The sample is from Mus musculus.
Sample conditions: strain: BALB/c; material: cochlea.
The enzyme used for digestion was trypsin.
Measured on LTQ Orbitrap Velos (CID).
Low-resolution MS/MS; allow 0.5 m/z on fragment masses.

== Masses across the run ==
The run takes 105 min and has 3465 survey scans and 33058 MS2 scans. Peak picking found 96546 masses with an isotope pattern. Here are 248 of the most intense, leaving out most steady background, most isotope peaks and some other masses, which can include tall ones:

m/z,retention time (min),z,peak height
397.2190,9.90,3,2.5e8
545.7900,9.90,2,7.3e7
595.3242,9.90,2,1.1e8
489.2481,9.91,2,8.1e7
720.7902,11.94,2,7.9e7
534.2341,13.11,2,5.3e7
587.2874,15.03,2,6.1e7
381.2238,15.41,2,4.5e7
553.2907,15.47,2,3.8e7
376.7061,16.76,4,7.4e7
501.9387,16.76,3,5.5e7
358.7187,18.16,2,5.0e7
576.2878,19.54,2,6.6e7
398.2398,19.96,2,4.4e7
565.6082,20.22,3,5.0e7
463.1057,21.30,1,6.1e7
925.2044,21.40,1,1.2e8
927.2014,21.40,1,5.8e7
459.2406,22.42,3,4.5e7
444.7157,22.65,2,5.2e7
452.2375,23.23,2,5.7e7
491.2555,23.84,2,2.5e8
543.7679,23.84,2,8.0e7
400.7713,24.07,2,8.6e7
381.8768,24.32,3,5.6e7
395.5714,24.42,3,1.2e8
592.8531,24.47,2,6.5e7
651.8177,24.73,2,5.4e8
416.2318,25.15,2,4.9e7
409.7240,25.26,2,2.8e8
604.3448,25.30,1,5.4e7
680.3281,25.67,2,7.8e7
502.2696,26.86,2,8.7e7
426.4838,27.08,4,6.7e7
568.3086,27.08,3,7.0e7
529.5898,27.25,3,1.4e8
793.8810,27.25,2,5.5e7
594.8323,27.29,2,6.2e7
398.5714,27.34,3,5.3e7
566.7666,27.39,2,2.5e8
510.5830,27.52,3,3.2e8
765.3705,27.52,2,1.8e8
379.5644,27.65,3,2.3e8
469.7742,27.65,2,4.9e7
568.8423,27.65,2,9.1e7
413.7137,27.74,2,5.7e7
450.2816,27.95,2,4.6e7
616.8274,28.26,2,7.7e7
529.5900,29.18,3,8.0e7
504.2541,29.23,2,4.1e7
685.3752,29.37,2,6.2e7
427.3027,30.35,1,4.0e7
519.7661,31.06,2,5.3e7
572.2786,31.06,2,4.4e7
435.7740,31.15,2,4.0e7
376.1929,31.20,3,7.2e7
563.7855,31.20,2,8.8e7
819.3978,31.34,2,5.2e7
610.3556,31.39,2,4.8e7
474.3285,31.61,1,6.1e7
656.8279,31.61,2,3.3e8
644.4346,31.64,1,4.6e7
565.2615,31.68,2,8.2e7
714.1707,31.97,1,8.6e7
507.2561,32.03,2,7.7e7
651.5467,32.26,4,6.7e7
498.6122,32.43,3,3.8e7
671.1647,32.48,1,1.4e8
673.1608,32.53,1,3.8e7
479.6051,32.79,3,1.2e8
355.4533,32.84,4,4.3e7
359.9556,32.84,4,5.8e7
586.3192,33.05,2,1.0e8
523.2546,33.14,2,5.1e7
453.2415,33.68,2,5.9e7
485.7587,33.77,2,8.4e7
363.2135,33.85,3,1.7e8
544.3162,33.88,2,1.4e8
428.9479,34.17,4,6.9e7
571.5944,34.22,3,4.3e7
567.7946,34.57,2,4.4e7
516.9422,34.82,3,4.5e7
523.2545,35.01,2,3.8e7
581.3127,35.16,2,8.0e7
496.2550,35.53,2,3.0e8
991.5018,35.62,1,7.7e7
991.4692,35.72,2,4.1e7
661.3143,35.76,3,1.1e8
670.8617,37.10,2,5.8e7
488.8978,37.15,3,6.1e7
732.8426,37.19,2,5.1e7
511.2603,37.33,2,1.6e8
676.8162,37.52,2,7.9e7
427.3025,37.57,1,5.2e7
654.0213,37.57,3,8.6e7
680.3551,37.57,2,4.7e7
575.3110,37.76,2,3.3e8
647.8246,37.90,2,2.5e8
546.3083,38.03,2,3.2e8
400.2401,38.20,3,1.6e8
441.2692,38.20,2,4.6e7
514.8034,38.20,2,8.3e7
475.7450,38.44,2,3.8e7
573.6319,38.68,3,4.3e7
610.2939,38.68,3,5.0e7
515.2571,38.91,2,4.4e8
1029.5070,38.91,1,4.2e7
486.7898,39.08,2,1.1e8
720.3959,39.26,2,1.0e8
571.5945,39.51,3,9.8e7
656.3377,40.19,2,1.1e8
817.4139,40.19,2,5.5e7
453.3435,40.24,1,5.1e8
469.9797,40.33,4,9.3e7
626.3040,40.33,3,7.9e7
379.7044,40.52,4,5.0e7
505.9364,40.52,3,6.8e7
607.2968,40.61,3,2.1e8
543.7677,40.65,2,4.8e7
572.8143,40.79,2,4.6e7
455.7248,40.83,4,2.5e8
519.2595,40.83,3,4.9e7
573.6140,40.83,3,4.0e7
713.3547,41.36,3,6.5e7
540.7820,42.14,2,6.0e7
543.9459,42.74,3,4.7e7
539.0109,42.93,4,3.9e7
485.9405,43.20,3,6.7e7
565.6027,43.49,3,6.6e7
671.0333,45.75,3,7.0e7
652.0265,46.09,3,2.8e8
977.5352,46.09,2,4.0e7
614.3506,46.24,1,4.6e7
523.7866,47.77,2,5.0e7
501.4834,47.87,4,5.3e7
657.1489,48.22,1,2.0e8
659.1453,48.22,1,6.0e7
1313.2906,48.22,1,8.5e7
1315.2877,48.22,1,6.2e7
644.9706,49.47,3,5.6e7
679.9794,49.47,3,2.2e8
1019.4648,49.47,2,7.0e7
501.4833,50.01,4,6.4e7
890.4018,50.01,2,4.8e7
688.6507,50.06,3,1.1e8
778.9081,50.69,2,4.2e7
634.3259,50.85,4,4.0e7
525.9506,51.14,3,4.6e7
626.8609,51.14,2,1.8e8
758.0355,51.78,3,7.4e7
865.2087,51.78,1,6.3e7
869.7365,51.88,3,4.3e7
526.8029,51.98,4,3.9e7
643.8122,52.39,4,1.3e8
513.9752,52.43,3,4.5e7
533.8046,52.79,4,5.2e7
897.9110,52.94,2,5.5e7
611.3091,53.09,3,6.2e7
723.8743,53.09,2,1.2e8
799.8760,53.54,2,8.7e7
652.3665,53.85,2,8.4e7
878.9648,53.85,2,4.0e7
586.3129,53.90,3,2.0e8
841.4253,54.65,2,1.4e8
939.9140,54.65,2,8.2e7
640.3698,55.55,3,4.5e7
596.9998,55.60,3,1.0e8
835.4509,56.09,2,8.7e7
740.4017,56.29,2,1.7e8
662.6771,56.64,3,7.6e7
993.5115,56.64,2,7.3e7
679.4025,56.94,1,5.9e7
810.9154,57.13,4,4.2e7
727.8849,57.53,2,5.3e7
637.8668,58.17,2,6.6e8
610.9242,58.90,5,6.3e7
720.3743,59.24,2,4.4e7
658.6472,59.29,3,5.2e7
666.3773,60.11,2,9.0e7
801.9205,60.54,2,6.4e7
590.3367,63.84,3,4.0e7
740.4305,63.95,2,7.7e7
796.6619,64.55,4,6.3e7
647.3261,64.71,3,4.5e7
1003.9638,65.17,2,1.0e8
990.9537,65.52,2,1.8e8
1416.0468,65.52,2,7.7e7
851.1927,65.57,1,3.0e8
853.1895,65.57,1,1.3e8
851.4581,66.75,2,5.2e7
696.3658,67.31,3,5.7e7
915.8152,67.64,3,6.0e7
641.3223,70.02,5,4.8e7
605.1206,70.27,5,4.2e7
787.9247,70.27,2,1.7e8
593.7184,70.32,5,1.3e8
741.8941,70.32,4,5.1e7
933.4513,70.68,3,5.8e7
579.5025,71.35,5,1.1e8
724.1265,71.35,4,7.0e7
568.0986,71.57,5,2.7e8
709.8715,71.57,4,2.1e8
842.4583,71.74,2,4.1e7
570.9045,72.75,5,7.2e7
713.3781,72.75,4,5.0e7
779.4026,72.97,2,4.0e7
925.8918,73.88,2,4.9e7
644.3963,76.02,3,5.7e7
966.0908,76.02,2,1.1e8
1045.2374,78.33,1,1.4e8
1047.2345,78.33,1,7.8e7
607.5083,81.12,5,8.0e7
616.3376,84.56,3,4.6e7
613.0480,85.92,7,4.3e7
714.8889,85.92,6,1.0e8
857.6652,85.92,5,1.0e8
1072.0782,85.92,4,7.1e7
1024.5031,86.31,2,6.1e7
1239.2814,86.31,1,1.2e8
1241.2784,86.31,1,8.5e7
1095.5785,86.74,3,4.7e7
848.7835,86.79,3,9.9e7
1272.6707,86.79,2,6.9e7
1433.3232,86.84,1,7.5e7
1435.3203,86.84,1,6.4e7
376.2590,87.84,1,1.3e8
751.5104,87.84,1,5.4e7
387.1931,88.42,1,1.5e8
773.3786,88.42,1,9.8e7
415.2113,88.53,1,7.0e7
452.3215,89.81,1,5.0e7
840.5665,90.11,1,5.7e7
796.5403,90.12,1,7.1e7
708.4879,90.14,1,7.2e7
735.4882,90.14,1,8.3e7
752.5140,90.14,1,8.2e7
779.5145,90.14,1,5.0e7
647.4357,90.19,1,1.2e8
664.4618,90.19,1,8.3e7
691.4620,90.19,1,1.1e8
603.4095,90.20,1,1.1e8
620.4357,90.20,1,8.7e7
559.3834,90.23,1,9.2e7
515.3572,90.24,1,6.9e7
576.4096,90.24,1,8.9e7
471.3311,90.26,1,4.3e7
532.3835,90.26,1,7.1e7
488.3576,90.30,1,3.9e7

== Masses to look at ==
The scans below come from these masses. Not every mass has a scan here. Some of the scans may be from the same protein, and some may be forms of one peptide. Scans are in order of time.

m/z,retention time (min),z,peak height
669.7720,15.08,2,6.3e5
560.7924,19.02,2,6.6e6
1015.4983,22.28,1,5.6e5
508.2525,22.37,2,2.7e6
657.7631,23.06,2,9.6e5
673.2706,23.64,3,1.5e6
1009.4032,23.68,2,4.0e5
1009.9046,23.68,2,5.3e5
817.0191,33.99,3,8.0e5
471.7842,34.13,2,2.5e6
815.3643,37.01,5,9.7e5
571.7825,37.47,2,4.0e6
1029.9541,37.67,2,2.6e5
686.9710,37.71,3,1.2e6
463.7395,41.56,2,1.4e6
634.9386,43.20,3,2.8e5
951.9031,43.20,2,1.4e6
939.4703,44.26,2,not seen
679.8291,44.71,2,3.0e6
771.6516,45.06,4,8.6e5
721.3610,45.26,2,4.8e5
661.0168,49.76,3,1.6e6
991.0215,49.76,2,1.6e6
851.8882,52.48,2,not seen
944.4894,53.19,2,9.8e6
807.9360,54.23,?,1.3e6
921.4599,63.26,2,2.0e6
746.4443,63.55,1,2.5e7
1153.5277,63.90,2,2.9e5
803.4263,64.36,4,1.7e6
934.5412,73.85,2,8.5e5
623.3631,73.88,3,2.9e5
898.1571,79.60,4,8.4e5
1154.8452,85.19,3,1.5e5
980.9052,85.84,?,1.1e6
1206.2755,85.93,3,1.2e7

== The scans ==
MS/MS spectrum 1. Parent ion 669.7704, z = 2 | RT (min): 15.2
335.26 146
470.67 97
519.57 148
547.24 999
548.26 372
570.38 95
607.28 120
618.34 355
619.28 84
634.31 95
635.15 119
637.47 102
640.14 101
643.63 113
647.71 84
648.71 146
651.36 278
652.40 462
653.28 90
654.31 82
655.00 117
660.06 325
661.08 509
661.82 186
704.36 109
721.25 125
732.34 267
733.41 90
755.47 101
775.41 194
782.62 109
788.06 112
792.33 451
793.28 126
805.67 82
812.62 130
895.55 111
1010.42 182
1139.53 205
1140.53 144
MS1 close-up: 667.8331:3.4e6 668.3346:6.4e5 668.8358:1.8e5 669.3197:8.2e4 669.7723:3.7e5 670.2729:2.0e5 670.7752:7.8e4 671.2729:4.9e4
Leading candidate: AQEDYNAPDC[Carbamidomethyl]R
Assignment confidence: confident
Matched peaks:
335.26,y2
547.24,y4
618.34,y5
732.34,y6
1010.42,y8
1139.53,y9
570.38,y9++
634.31,y10++
607.28,b5
721.25,b6
792.33,b7
704.36,b6-NH3
775.41,b7-NH3
661.08,prec-H2O++
548.26,y4 isotope
619.28,y5 isotope
733.41,y6 isotope
793.28,b7 isotope
1140.53,y9 isotope

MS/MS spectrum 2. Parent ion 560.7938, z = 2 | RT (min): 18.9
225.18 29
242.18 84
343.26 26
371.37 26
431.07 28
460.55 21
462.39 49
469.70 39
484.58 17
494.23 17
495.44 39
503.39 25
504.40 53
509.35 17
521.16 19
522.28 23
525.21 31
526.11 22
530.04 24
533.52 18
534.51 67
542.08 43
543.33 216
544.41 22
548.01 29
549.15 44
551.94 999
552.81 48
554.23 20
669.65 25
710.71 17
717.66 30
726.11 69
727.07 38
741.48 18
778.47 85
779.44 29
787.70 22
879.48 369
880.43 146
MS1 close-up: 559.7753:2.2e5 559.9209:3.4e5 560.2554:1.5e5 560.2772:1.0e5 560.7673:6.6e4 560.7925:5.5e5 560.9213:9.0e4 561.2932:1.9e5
Leading candidate: IQTGC[Carbamidomethyl]VSTVR
Assignment confidence: fairly confident
Matched peaks:
462.39,y4
778.47,y7
879.48,y8
504.40,y9++
242.18,b2
343.26,b3
225.18,b2-NH3
543.33,y5-H2O or b5-NH3
551.94,prec-H2O++
779.44,y7 isotope
880.43,y8 isotope

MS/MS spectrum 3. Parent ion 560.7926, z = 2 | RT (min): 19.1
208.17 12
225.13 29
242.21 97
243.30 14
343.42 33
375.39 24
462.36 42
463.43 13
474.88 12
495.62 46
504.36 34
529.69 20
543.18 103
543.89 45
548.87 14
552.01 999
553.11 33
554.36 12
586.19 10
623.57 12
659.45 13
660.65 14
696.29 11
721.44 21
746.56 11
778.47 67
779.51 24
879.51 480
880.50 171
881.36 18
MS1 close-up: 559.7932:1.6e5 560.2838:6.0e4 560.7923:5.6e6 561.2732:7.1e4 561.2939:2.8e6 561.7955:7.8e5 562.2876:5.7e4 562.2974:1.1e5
The same precursor as scan 2 and at about the same time. Recurring here: that scan's b2, b3, y4, y7, y8 and y9++.
Leading candidate: IQTGC[Carbamidomethyl]VSTVR
Assignment confidence: confident
Matched peaks:
375.39,y3
462.36,y4
721.44,y6
778.47,y7
879.51,y8
504.36,y9++
242.21,b2
343.42,b3
225.13,b2-NH3
543.18,b5-NH3
552.01,prec-H2O++
463.43,y4 isotope
779.51,y7 isotope
880.50,y8 isotope

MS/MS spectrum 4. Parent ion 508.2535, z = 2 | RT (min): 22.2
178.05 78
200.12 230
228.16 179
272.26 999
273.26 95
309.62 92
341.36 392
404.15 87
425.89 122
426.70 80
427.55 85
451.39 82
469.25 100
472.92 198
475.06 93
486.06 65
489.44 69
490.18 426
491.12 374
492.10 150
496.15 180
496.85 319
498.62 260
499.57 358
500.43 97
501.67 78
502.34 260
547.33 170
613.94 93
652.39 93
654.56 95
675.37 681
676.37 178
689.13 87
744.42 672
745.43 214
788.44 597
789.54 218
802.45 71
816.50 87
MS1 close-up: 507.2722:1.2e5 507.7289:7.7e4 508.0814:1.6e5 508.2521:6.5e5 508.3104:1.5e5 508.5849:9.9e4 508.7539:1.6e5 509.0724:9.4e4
Leading candidate: NLIQC[Carbamidomethyl]DPR
Assignment confidence: confident
Matched peaks:
272.26,y2
547.33,y4
675.37,y5
788.44,y6
228.16,b2
341.36,b3
469.25,b4
744.42,b6
200.12,a2
451.39,y7++ or b4-H2O
499.57,prec-H2O++
676.37,y5 isotope
745.43,b6 isotope
789.54,y6 isotope

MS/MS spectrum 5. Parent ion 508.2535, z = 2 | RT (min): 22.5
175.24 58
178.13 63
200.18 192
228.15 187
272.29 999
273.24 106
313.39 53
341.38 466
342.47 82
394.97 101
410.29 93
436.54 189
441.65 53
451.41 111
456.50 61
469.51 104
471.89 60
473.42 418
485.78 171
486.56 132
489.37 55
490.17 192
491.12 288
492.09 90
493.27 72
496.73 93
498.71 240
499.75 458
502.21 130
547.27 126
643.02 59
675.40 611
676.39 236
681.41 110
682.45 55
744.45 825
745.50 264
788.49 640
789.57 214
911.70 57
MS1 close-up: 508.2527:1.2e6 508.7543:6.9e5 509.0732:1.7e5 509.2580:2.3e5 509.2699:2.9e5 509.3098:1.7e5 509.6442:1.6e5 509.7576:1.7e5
Same precursor as scan 4 and at about the same time. The peaks in common include that scan's b2, b3, b4, b6, y2, y4, y5 and y6.
Leading candidate: NLIQC[Carbamidomethyl]DPR
Assignment confidence: confident
Matched peaks:
175.24,y1
272.29,y2
547.27,y4
675.40,y5
788.49,y6
394.97,y6++
228.15,b2
341.38,b3
469.51,b4
744.45,b6
200.18,a2
313.39,a3
451.41,b4-H2O or y7++
676.39,y5 isotope
745.50,b6 isotope
789.57,y6 isotope

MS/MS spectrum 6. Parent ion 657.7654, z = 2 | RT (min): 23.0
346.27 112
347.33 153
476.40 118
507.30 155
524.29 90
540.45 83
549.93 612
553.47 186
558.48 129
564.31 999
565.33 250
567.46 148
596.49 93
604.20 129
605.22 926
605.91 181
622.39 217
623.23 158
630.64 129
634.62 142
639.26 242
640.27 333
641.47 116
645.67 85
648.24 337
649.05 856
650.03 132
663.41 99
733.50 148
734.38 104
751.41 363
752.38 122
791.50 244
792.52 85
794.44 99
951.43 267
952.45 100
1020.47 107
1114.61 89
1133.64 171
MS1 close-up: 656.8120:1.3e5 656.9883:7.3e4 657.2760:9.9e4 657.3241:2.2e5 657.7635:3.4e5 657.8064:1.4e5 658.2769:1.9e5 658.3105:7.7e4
Leading candidate: DTFC[Carbamidomethyl]QVGC[Carbamidomethyl]GDR
Assignment confidence: confident
Matched peaks:
347.33,y3
507.30,y4
564.31,y5
663.41,y6
791.50,y7
951.43,y8
476.40,y8++
549.93,y9++
524.29,b4
751.41,b6
346.27,b3-H2O
649.05,prec-H2O++
565.33,y5 isotope
752.38,b6 isotope
792.52,y7 isotope
952.45,y8 isotope

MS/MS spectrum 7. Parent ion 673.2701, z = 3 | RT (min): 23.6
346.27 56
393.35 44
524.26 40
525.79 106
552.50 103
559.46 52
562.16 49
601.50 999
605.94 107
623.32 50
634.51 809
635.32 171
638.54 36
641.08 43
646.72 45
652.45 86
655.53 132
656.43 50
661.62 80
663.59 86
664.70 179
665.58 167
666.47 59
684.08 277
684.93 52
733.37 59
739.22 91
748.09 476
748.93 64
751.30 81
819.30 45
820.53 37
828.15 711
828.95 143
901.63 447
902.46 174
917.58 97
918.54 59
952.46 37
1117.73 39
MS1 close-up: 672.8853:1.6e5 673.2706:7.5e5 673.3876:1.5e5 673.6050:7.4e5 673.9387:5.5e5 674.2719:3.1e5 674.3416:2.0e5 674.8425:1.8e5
Relative to scan 6, the neutral mass is about 703.27 Da heavier. Shared peaks include that scan's b4 and b6. Moved by the same mass, divided by the ion's charge: scan 6's y8++ to 828.15 (y14++ here), y9++ to 901.63 (y15++ here).
Leading candidate: DTFC[Carbamidomethyl]QVGC[Carbamidomethyl]GDRC[Carbamidomethyl]PSC[Carbamidomethyl]AK
Assignment confidence: confident
Matched peaks:
525.79,y9++
605.94,y10++
634.51,y11++
684.08,y12++
748.09,y13++
828.15,y14++
552.50,y14+++
901.63,y15++
601.50,y15+++
524.26,b4
652.45,b5
751.30,b6
346.27,b3-H2O
733.37,b6-H2O
739.22,y13-H2O++ or y13-NH3++

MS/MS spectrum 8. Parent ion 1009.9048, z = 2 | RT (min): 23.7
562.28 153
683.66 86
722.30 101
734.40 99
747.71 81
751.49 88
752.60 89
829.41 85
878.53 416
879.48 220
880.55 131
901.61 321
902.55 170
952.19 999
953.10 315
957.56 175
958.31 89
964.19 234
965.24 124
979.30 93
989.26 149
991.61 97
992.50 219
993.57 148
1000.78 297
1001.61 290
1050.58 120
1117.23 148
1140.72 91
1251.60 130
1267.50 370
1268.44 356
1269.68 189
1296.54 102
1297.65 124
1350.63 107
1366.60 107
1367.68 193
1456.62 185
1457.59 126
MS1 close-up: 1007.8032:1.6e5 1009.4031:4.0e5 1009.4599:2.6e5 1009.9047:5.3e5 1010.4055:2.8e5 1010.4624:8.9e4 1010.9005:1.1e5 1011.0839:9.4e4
Leading candidate: DTFC[Carbamidomethyl]QVGC[Carbamidomethyl]GDRC[Carbamidomethyl]PSC[Carbamidomethyl]AK as its M+1 isotope
Assignment confidence: confident
Matched peaks:
562.28,y5
722.30,y6
878.53,y7
1050.58,y9
1267.50,y11
1366.60,y12
901.61,y15++
952.19,y16++
751.49,b6
1296.54,b11
1456.62,b12
734.40,b6-NH3
1000.78,prec-H2O++
879.48,y7 isotope
1268.44,y11 isotope
1457.59,b12 isotope

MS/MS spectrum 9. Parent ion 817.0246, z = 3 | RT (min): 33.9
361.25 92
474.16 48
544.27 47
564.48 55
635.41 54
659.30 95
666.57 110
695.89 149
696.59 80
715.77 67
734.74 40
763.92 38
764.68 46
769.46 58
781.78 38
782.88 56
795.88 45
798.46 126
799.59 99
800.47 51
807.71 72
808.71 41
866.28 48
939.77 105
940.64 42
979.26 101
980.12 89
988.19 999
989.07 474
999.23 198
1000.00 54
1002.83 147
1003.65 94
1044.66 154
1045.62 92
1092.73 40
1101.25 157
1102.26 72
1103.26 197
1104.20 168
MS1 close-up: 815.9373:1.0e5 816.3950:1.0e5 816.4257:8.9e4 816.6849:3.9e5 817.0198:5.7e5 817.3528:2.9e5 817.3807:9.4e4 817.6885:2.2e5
Leading candidate: SC[Carbamidomethyl]ILPHNC[Carbamidomethyl]GC[Carbamidomethyl]YSDGKYYEPK as its M+1 isotope
Assignment confidence: fairly confident
Also possible: SC[Carbamidomethyl]ILPHN[Deamidated]C[Carbamidomethyl]GC[Carbamidomethyl]YSDGKYYEPK [doubtful]
The 1 Da shift has two readings: isotope or deamidation.
Matched peaks (first sequence):
999.23,y8
939.77,y15++
988.19,y16++
659.30,y16+++
1044.66,y17++
1101.25,y18++
361.25,b3
474.16,b4
782.88,b13++
1103.26,b18++

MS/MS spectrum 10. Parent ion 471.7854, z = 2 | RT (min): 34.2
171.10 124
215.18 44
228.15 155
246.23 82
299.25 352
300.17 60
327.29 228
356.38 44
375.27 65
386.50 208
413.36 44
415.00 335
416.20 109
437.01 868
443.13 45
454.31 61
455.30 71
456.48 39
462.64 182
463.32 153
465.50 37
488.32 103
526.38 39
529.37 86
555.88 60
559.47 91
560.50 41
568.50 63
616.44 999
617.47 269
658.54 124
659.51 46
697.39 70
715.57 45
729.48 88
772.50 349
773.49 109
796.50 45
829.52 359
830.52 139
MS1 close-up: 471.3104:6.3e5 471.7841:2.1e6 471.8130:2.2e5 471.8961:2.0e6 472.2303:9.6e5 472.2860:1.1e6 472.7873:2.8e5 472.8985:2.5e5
Leading candidate: IGGVGALEVK
Assignment confidence: confident
Matched peaks:
246.23,y2
375.27,y3
488.32,y4
559.47,y5
616.44,y6
715.57,y7
772.50,y8
829.52,y9
171.10,b2
228.15,b3
327.29,b4
455.30,b6
568.50,b7
697.39,b8
796.50,b9
299.25,a4
462.64,prec-H2O++
560.50,y5 isotope
617.47,y6 isotope
773.49,y8 isotope
830.52,y9 isotope

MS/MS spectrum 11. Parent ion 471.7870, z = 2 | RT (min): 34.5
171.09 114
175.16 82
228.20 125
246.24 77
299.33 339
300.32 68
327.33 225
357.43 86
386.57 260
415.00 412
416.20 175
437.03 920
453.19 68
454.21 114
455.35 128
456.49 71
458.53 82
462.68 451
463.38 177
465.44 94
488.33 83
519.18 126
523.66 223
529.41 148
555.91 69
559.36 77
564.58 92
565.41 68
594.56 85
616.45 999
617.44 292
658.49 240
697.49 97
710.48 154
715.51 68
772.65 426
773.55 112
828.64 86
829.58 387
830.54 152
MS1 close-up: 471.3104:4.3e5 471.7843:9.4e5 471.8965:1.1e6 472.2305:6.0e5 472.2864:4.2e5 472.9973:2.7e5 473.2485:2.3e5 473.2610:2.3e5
Same precursor as scan 10 and at about the same time. Shared peaks include that scan's b8, y2, y4, y5, y6, y7, y8 and y9.
Leading candidate: IGGVGALEVK
Assignment confidence: confident
Matched peaks:
246.24,y2
488.33,y4
559.36,y5
616.45,y6
715.51,y7
772.65,y8
829.58,y9
171.09,b2
228.20,b3
327.33,b4
455.35,b6
697.49,b8
299.33,a4
462.68,prec-H2O++
617.44,y6 isotope
773.55,y8 isotope
830.54,y9 isotope

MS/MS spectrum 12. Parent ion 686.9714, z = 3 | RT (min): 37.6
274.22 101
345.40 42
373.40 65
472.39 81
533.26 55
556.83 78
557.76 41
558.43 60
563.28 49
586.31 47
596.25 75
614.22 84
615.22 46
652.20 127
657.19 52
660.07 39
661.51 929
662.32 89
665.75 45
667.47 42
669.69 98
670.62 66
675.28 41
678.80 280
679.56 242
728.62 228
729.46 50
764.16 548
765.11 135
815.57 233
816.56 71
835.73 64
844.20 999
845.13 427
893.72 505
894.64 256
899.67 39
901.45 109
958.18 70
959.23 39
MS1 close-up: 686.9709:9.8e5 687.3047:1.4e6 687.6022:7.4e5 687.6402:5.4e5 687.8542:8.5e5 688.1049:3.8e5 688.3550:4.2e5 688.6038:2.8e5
Leading candidate: SGEVC[Carbamidomethyl]AVEDGYQGC[Carbamidomethyl]FPKR
Assignment confidence: confident
Matched peaks:
556.83,y9++
614.22,y10++
678.80,y11++
728.62,y12++
764.16,y13++
844.20,y14++
893.72,y15++
958.18,y16++
274.22,b3
373.40,b4
533.26,b5
652.20,y17-H2O+++
586.31,b6-H2O

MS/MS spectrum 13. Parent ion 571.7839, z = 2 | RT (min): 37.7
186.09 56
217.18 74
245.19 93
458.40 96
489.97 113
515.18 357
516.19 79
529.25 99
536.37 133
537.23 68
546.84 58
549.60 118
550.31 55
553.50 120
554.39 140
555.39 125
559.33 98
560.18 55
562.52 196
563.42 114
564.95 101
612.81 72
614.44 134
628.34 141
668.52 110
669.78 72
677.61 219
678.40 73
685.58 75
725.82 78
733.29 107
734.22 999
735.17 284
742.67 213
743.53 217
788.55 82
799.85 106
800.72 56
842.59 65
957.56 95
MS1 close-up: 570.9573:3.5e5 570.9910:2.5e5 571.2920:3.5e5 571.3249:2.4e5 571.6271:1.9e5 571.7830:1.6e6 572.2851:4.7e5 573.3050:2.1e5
Leading candidate: NADVEVGPWR
Assignment confidence: confident
Matched peaks:
458.40,y3
614.44,y5
743.53,y6
842.59,y7
957.56,y8
186.09,b2
529.25,b5
628.34,b6
685.58,b7
515.18,y9++ or y4

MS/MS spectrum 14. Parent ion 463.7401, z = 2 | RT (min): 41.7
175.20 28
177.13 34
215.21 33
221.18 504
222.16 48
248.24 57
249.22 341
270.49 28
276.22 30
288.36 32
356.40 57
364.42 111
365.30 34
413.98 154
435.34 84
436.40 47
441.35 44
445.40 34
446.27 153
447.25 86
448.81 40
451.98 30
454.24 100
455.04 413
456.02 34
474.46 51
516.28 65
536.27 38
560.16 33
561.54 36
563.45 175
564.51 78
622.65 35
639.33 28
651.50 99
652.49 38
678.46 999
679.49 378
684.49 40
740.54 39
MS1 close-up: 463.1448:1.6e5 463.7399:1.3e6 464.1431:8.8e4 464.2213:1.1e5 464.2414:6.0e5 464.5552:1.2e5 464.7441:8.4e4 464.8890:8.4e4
Leading candidate: TFDGAFLR
Assignment confidence: confident
Matched peaks:
175.20,y1
288.36,y2
435.34,y3
563.45,y5
678.46,y6
249.22,b2
364.42,b3
639.33,b6
221.18,a2
455.04,prec-H2O++
365.30,b3 isotope
564.51,y5 isotope
679.49,y6 isotope

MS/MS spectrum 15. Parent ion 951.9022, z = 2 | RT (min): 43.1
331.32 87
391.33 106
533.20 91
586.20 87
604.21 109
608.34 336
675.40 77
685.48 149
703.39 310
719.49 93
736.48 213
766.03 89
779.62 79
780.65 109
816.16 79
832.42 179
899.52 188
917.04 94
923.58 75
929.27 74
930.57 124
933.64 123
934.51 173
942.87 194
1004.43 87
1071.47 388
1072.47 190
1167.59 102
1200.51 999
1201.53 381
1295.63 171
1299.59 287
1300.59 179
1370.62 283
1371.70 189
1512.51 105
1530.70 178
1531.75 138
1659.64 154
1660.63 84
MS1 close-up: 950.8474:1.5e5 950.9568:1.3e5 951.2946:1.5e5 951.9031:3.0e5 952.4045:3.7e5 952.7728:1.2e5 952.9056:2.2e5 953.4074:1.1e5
Leading candidate: SGEVC[Carbamidomethyl]AVEDGYQGC[Carbamidomethyl]FPK
Assignment confidence: confident
Matched peaks:
391.33,y3
608.34,y5
736.48,y6
899.52,y7
1071.47,y9
1200.51,y10
1299.59,y11
1370.62,y12
1530.70,y13
766.03,y13++
533.20,b5
604.21,b6
703.39,b7
832.42,b8
1004.43,b10
1167.59,b11
1295.63,b12
1512.51,b14
1659.64,b15
586.20,b6-H2O
685.48,b7-H2O
929.27,b9-H2O
675.40,a7
942.87,prec-H2O++
1072.47,y9 isotope
1201.53,y10 isotope
1300.59,y11 isotope
1371.70,y12 isotope
1531.75,y13 isotope
1660.63,b15 isotope

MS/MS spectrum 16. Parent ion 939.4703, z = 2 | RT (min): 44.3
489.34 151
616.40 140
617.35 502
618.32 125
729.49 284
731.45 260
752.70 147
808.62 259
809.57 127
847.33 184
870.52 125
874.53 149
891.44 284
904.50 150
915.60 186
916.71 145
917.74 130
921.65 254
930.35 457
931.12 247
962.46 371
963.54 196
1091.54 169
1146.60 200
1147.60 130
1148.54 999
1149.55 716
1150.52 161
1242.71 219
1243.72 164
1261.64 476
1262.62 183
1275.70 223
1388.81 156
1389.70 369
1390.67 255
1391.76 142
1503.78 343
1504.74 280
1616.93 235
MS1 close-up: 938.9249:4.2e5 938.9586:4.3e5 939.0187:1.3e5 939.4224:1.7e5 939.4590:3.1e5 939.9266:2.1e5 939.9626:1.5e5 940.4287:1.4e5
Leading candidate: TC[Carbamidomethyl]PERPEYLEIDINK as its M+1 isotope
Assignment confidence: confident
Matched peaks:
489.34,y4
731.45,y6
617.35,y10++
1389.70,y11
808.62,y13++
870.52,b7
1146.60,b9
1275.70,b10
1388.81,b11
1503.78,b12
1616.93,b13
616.40,a5
930.35,prec-H2O++
1147.60,b9 isotope
1390.67,y11 isotope
1504.74,b12 isotope

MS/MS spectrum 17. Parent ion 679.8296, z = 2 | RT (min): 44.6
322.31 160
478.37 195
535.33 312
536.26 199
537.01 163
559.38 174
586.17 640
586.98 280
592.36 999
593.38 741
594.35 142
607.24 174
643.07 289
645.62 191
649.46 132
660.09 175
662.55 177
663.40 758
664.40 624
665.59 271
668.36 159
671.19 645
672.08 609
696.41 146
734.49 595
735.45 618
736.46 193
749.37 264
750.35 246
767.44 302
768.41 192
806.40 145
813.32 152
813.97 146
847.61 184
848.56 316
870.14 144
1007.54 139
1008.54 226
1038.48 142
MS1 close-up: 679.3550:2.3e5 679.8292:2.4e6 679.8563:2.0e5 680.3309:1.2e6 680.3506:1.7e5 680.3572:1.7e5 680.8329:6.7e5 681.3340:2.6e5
Leading candidate: TSYC[Carbamidomethyl]LAAGGGVFR
Assignment confidence: confident
Matched peaks:
322.31,y2
478.37,y4
535.33,y5
592.36,y6
663.40,y7
734.49,y8
847.61,y9
1007.54,y10
586.17,y11++
696.41,b6
767.44,b7
607.24,b5-H2O
749.37,b7-H2O
806.40,b8-H2O
668.36,a6
671.19,prec-H2O++
768.41,b7 isotope

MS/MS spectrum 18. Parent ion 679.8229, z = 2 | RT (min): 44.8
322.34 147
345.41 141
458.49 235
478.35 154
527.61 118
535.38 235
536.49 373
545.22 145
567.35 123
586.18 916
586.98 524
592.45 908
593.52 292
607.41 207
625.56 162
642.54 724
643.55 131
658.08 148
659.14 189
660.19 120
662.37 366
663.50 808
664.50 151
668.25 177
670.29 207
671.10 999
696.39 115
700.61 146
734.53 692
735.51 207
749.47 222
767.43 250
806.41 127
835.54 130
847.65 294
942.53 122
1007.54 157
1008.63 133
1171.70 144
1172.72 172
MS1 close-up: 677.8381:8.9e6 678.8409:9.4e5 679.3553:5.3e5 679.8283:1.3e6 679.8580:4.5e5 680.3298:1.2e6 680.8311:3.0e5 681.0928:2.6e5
The same precursor as scan 17 and at about the same time. Recurring here: that scan's y4, y5, y6, y7, y8, y9, y10 and y11++.
Leading candidate: TSYC[Carbamidomethyl]LAAGGGVFR
Assignment confidence: fairly confident
Matched peaks:
322.34,y2
478.35,y4
535.38,y5
592.45,y6
663.50,y7
734.53,y8
847.65,y9
1007.54,y10
586.18,y11++
696.39,b6
767.43,b7
607.41,b5-H2O
749.47,b7-H2O
806.41,b8-H2O
671.10,prec-H2O++
593.52,y6 isotope
664.50,y7 isotope
735.51,y8 isotope

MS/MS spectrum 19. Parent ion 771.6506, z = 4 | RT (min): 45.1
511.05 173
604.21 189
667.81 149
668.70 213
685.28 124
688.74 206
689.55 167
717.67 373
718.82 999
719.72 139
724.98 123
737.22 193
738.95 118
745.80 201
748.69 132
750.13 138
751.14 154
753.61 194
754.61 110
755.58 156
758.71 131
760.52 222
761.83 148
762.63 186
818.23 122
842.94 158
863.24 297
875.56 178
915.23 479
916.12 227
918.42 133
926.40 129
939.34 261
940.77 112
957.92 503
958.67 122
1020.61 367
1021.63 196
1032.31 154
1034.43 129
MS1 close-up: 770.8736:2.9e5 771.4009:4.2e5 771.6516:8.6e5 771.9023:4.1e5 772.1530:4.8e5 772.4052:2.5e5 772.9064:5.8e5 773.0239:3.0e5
Leading candidate: VIKGVEVTVGHEQEEGGKWPYAGTAEAIK as its M+1 isotope
Assignment confidence: leaning
Also possible: VIKGVEVTVGHEQ[Deamidated]EEGGKWPYAGTAEAIK [doubtful]
The 1 Da shift has two readings: isotope or deamidation.
Matched peaks (first sequence):
760.52,y8
1020.61,y10
511.05,y10++
724.98,y14++
915.23,y26+++
957.92,y27+++
753.61,b14++
818.23,b15++
939.34,b18++
1032.31,b19++
918.42,y17++ or b26+++
1021.63,y10 isotope

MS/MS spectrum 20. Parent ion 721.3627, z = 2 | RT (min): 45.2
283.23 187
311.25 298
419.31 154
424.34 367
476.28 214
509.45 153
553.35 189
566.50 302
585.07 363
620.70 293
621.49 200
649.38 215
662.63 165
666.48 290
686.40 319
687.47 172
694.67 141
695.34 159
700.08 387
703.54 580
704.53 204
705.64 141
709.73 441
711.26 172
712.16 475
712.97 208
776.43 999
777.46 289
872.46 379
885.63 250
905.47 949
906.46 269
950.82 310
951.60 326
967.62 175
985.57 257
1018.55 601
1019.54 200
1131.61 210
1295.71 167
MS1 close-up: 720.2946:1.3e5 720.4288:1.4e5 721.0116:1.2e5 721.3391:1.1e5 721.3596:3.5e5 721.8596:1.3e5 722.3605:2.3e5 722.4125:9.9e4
Leading candidate: YFIIEGGC[Carbamidomethyl]QNIK
Assignment confidence: confident
Matched peaks:
776.43,y7
905.47,y8
1018.55,y9
1131.61,y10
566.50,y10++
311.25,b2
424.34,b3
666.48,b5
1295.71,b11
649.38,b5-NH3
283.23,a2
509.45,a4
712.16,prec-H2O++
777.46,y7 isotope
906.46,y8 isotope
1019.54,y9 isotope

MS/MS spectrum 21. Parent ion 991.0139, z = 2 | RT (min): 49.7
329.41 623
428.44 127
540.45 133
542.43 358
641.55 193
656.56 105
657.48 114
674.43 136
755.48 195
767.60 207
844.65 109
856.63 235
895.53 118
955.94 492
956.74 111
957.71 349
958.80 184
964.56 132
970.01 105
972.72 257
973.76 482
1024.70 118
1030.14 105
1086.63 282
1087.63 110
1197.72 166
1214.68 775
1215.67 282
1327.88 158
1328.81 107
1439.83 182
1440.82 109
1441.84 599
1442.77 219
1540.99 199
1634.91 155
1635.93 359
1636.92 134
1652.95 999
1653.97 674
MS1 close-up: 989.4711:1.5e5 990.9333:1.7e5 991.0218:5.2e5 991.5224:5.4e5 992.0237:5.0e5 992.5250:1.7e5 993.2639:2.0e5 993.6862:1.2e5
Leading candidate: TPEIVNIQETTNVNVPGR
Assignment confidence: fairly confident
Matched peaks:
329.41,y3
428.44,y4
542.43,y5
641.55,y6
755.48,y7
856.63,y8
957.71,y9
1086.63,y10
1214.68,y11
1327.88,y12
1441.84,y13
1540.99,y14
1653.97,y15
540.45,b5
767.60,b7
895.53,b8
1024.70,b9
1439.83,b13
1652.95,b15
1197.72,y11-NH3
1634.91,b15-H2O
1635.93,b15-NH3
958.80,y9 isotope
1087.63,y10 isotope
1215.67,y11 isotope
1328.81,y12 isotope
1440.82,b13 isotope
1442.77,y13 isotope
1636.92,b15-NH3 isotope

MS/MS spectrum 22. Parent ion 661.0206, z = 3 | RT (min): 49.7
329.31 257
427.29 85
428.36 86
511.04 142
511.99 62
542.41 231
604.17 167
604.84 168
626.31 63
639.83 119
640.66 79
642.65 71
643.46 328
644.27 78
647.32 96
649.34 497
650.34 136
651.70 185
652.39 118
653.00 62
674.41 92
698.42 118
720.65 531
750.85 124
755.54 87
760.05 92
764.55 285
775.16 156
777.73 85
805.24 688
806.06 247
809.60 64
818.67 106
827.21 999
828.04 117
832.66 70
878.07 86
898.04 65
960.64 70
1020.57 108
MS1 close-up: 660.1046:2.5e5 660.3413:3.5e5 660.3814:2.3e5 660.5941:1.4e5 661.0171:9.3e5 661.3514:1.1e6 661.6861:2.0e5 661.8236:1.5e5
The same neutral mass as scan 21, in a different charge state and at about the same time. Recurring here: that scan's y3, y4, y5 and y7.
Leading candidate: TPEIVNIQETTNVNVPGR
Assignment confidence: fairly confident
Matched peaks:
329.31,y3
428.36,y4
542.41,y5
755.54,y7
720.65,b13++
777.73,b14++
827.21,b15++
604.84,b11-H2O++
626.31,a6

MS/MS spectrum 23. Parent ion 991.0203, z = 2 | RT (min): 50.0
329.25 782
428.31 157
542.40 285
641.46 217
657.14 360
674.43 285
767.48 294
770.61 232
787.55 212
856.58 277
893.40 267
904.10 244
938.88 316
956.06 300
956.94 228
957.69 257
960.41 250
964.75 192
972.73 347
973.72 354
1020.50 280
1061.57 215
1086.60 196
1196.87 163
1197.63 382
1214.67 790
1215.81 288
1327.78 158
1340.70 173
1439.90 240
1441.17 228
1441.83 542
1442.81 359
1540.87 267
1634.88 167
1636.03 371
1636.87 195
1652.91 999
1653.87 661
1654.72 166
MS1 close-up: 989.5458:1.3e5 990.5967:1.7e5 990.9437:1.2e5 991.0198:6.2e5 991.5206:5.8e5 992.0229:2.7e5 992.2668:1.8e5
The same precursor as scan 21 and at about the same time. Shared peaks include scan 21's y6, y8, y9, y10, y11, y12, y13 and y14.
Leading candidate: TPEIVNIQETTNVNVPGR
Assignment confidence: confident
Matched peaks:
329.25,y3
428.31,y4
542.40,y5
641.46,y6
856.58,y8
957.69,y9
1086.60,y10
1214.67,y11
1327.78,y12
1441.83,y13
1540.87,y14
767.48,b7
1340.70,b12
1439.90,b13
1652.91,b15
1197.63,y11-NH3
1634.88,b15-H2O
1215.81,y11 isotope
1442.81,y13 isotope

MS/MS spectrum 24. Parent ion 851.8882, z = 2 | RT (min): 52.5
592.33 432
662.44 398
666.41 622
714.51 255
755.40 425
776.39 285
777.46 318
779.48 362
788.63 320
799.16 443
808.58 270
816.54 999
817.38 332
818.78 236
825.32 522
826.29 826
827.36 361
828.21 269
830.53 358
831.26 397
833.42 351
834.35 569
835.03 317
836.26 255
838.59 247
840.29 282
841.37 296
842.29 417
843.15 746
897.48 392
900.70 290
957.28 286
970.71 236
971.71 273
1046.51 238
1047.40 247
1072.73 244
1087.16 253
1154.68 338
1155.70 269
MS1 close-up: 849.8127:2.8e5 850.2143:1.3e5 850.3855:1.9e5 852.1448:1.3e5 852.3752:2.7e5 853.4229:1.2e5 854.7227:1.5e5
Leading candidate: FQLC[Carbamidomethyl]GSLAAYGEAC[Carbamidomethyl]R
Assignment confidence: fairly confident
Matched peaks:
592.33,y5
755.40,y6
826.29,y7
897.48,y8
1154.68,y11
714.51,y13++
843.15,prec-H2O++
827.36,y7 isotope
1155.70,y11 isotope

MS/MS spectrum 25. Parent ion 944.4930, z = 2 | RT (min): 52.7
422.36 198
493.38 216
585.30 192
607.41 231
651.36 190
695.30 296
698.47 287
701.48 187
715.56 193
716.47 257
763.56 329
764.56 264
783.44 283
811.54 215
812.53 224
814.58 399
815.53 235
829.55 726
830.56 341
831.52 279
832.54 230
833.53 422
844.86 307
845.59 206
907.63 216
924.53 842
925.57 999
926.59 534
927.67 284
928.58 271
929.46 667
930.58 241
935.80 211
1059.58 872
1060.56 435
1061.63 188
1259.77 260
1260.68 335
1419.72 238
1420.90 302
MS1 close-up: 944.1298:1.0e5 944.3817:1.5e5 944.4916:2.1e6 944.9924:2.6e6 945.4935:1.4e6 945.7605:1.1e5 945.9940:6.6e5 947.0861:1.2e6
Leading candidate: VQQLC[Carbamidomethyl]SLIPNQNAGFAK
Assignment confidence: confident
Matched peaks:
422.36,y4
493.38,y5
607.41,y6
1059.58,y10
1259.77,y12
1419.72,y13
716.47,b6
829.55,b7
701.48,y13-H2O++
698.47,b6-H2O
811.54,b7-H2O
812.53,b7-NH3
924.53,b8-H2O
925.57,b8-NH3
935.80,prec-H2O++
830.56,b7 isotope
926.59,b8-NH3 isotope
1060.56,y10 isotope

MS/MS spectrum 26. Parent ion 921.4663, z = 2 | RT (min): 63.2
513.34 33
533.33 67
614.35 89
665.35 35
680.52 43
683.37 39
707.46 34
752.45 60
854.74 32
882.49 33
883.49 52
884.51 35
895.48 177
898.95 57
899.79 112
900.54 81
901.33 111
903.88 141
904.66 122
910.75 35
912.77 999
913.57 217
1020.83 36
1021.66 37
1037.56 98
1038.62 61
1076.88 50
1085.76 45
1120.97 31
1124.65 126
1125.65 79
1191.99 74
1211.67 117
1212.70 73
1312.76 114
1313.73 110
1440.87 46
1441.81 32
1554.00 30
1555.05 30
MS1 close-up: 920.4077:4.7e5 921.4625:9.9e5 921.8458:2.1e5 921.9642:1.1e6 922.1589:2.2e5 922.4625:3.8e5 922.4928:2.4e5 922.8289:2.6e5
Leading candidate: QC[Carbamidomethyl]LQTSSLPFFSVEAK
Assignment confidence: fairly confident
Matched peaks:
533.33,y5
680.52,y6
1037.56,y9
1124.65,y10
1211.67,y11
1312.76,y12
1440.87,y13
1554.00,y14
513.34,b4-NH3
614.35,b5-NH3
900.54,b8-H2O
901.33,b8-NH3
912.77,prec-H2O++
1038.62,y9 isotope
1125.65,y10 isotope
1212.70,y11 isotope
1313.73,y12 isotope
1441.81,y13 isotope
1555.05,y14 isotope

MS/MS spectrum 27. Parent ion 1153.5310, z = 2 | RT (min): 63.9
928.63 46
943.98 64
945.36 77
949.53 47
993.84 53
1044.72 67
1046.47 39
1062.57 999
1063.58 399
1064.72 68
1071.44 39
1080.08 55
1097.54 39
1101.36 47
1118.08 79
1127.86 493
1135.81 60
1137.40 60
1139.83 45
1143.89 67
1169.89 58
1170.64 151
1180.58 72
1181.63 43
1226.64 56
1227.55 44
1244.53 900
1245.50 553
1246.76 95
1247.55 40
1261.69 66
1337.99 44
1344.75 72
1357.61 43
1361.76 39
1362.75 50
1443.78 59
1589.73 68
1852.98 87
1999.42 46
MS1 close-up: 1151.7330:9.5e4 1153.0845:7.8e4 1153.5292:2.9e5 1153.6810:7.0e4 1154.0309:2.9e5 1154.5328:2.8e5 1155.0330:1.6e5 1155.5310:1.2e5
Leading candidate: VYQEATKEIPTTDIDFFC[Carbamidomethyl]E
Assignment confidence: fairly confident
Matched peaks:
945.36,y7
1046.47,y8
1244.53,y10
1357.61,y11
949.53,b8
1062.57,b9
1361.76,b12
1589.73,b14
1226.64,y10-H2O
1044.72,b9-H2O
1344.75,b12-NH3
1063.58,b9 isotope
1227.55,y10-H2O isotope
1245.50,y10 isotope

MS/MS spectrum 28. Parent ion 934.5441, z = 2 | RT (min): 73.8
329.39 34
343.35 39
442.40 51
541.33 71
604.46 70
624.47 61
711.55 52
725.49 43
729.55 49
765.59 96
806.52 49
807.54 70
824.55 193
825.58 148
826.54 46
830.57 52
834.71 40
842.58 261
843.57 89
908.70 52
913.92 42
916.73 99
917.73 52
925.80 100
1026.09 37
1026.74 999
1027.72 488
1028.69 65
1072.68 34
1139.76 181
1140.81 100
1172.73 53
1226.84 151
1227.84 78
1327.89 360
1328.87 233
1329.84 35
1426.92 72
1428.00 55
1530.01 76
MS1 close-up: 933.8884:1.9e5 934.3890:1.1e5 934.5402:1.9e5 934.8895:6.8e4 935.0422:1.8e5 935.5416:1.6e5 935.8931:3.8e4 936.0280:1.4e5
Leading candidate: VNDLVTSLPVTLELGAVK
Assignment confidence: fairly confident
Matched peaks:
830.57,y8
1026.74,y10
1226.84,y12
1327.89,y13
1426.92,y14
329.39,b3
442.40,b4
541.33,b5
842.58,b8
624.47,b6-H2O
824.55,b8-H2O
1139.76,y11 or b11
925.80,prec-H2O++
843.57,b8 isotope
1027.72,y10 isotope
1227.84,y12 isotope
1328.87,y13 isotope
1428.00,y14 isotope

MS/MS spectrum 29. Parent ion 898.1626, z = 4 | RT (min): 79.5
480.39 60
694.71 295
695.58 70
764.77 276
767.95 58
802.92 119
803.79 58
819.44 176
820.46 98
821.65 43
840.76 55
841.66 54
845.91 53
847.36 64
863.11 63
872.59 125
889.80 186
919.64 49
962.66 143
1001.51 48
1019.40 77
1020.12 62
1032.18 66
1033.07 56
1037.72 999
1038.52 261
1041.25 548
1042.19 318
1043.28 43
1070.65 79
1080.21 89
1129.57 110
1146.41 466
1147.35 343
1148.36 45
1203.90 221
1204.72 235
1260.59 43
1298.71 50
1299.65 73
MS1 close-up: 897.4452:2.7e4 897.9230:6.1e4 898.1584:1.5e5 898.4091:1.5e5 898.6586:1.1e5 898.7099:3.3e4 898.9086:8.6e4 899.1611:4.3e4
Leading candidate: GFFQPC[Carbamidomethyl]YGLLDPLPFYESC[Carbamidomethyl]YLDGC[Carbamidomethyl]YN[Deamidated]HKK
Assignment confidence: doubtful
Also possible: GFFQPC[Carbamidomethyl]YGLLDPLPFYESC[Carbamidomethyl]YLDGC[Carbamidomethyl]YNHKK as its M+1 isotope [doubtful]
The 1 Da shift has two readings: isotope or deamidation.
Matched peaks (first sequence):
919.64,y14++
1041.25,y16++
694.71,y16+++
1203.90,y19++
1260.59,y20++
1037.72,y25+++
1080.21,y26+++
1129.57,y27+++
480.39,b4
1070.65,b9
1146.41,y18++ or b19++

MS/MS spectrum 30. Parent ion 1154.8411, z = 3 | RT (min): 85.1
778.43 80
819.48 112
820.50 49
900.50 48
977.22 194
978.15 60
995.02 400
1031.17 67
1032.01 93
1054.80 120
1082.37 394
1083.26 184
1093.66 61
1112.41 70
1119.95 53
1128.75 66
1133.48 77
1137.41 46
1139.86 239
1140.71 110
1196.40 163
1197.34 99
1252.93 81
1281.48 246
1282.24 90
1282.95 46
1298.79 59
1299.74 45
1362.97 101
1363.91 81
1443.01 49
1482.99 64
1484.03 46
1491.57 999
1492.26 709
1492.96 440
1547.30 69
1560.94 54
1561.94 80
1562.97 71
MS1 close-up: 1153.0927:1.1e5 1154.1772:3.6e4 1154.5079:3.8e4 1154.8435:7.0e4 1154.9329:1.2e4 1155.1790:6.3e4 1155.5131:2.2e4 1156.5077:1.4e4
Leading candidate: GFFQPC[Carbamidomethyl]YGLLDPLPFYESC[Carbamidomethyl]YLDGC[Carbamidomethyl]YN[Deamidated]HK as its M+1 isotope
Assignment confidence: fairly confident
Matched peaks:
977.22,y15++
1082.37,y17++
1139.86,y18++
1196.40,y19++
1252.93,y20++
1362.97,y22++
1443.01,y23++
1491.57,y24++
995.02,y24+++
900.50,b7
1298.79,b11
1137.41,b19-H2O++
1281.48,y21++ or b11-NH3
1299.74,b11 isotope

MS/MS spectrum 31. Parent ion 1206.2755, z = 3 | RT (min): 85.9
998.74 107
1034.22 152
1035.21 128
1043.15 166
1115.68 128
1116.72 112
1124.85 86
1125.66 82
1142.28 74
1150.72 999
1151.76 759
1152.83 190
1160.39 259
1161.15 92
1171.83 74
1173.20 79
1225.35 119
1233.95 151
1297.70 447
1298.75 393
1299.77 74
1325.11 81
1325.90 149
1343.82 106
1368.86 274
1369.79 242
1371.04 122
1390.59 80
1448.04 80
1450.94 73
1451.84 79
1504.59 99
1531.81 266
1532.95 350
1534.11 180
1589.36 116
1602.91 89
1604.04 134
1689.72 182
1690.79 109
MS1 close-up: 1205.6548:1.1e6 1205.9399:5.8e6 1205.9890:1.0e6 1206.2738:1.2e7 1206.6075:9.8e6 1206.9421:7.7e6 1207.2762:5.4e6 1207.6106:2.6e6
Leading candidate: ETVC[Carbamidomethyl]LLSQNQVLHTFDGAAYAFPSELSYTLLK as its M+1 isotope
Assignment confidence: tentative
Also possible: ETVC[Carbamidomethyl]LLSQN[Deamidated]QVLHTFDGAAYAFPSELSYTLLK [doubtful]; ETVC[Carbamidomethyl]LLSQNQ[Deamidated]VLHTFDGAAYAFPSELSYTLLK [doubtful]
The 1 Da shift has two readings: isotope or deamidation.
Matched peaks (first sequence):
1150.72,y10
1297.70,y11
1368.86,y12
1531.81,y13
1602.91,y14
1450.94,y26++
1124.85,b20++
1160.39,b21++
1233.95,b22++
1325.90,b24++
1390.59,b25++
998.74,b18-H2O++
1034.22,b19-H2O++
1043.15,b19++ or y28+++
1151.76,y10 isotope
1298.75,y11 isotope
1369.79,y12 isotope

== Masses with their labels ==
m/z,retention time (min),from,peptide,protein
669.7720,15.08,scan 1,AQEDYNAPDC[Carbamidomethyl]R,Otor
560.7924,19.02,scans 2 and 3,IQTGC[Carbamidomethyl]VSTVR,Tecta
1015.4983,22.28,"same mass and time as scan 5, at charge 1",NLIQC[Carbamidomethyl]DPR,Tecta
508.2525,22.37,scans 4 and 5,NLIQC[Carbamidomethyl]DPR,Tecta
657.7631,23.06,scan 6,DTFC[Carbamidomethyl]QVGC[Carbamidomethyl]GDR,Tecta
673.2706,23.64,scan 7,DTFC[Carbamidomethyl]QVGC[Carbamidomethyl]GDRC[Carbamidomethyl]PSC[Carbamidomethyl]AK,Tecta
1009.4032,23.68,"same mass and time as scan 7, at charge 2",DTFC[Carbamidomethyl]QVGC[Carbamidomethyl]GDRC[Carbamidomethyl]PSC[Carbamidomethyl]AK,Tecta
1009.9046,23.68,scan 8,DTFC[Carbamidomethyl]QVGC[Carbamidomethyl]GDRC[Carbamidomethyl]PSC[Carbamidomethyl]AK as its M+1 isotope,Tecta
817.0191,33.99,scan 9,SC[Carbamidomethyl]ILPHNC[Carbamidomethyl]GC[Carbamidomethyl]YSDGKYYEPK as its M+1 isotope,Tecta
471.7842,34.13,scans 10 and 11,IGGVGALEVK,Tecta
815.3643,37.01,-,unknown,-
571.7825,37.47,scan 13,NADVEVGPWR,Tecta
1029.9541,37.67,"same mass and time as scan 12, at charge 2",SGEVC[Carbamidomethyl]AVEDGYQGC[Carbamidomethyl]FPKR,Tecta
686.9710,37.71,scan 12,SGEVC[Carbamidomethyl]AVEDGYQGC[Carbamidomethyl]FPKR,Tecta
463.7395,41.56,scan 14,TFDGAFLR,Tecta
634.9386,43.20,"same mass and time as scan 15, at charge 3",SGEVC[Carbamidomethyl]AVEDGYQGC[Carbamidomethyl]FPK,Tecta
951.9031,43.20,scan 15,SGEVC[Carbamidomethyl]AVEDGYQGC[Carbamidomethyl]FPK,Tecta
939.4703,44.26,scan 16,TC[Carbamidomethyl]PERPEYLEIDINK as its M+1 isotope,Tecta
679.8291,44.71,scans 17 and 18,TSYC[Carbamidomethyl]LAAGGGVFR,Tecta
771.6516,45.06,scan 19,VIKGVEVTVGHEQEEGGKWPYAGTAEAIK as its M+1 isotope (uncertain),"Gatd3, if the peptide is right"
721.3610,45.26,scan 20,YFIIEGGC[Carbamidomethyl]QNIK,Tecta
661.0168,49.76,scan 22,TPEIVNIQETTNVNVPGR,Tecta
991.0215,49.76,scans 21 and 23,TPEIVNIQETTNVNVPGR,Tecta
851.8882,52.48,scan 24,FQLC[Carbamidomethyl]GSLAAYGEAC[Carbamidomethyl]R,Tecta
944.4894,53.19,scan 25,VQQLC[Carbamidomethyl]SLIPNQNAGFAK,Tecta
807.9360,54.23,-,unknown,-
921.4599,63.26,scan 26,QC[Carbamidomethyl]LQTSSLPFFSVEAK,Tecta
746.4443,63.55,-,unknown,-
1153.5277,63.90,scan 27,VYQEATKEIPTTDIDFFC[Carbamidomethyl]E,Otor
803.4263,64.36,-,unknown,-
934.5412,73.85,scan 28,VNDLVTSLPVTLELGAVK,Tecta
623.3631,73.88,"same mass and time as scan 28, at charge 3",VNDLVTSLPVTLELGAVK,Tecta
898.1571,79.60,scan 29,GFFQPC[Carbamidomethyl]YGLLDPLPFYESC[Carbamidomethyl]YLDGC[Carbamidomethyl]YN[Deamidated]HKK (only a guess),"Tecta, if the peptide is right"
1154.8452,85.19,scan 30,GFFQPC[Carbamidomethyl]YGLLDPLPFYESC[Carbamidomethyl]YLDGC[Carbamidomethyl]YN[Deamidated]HK as its M+1 isotope,Tecta
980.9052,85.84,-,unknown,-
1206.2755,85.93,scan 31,ETVC[Carbamidomethyl]LLSQNQVLHTFDGAAYAFPSELSYTLLK as its M+1 isotope (uncertain),Tecta

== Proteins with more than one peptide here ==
- Scans 1 and 27: 2 peptides of Otoraplin (Otor, Q9JIE3). These scans cover residues 46-56 and 110-128 of its 128 residues.
- Scans 2, 3, 4, 5, 6, 7, 8, 9, 10, 11, 12, 13, 14, 15, 16, 17, 18, 20, 21, 22, 23, 24, 25, 26, 28, 30 and 31: 20 peptides of Alpha-tectorin (Tecta, O08523). These scans cover residues 227-244, 351-366, 402-419, 587-596, 692-756, 780-789, 966-975, 1274-1290, 1297-1313, 1418-1437, 1455-1462, 1484-1504, 1699-1726, 1728-1742 and 1994-2005 of its 2155 residues. Scan 29 may belong here too.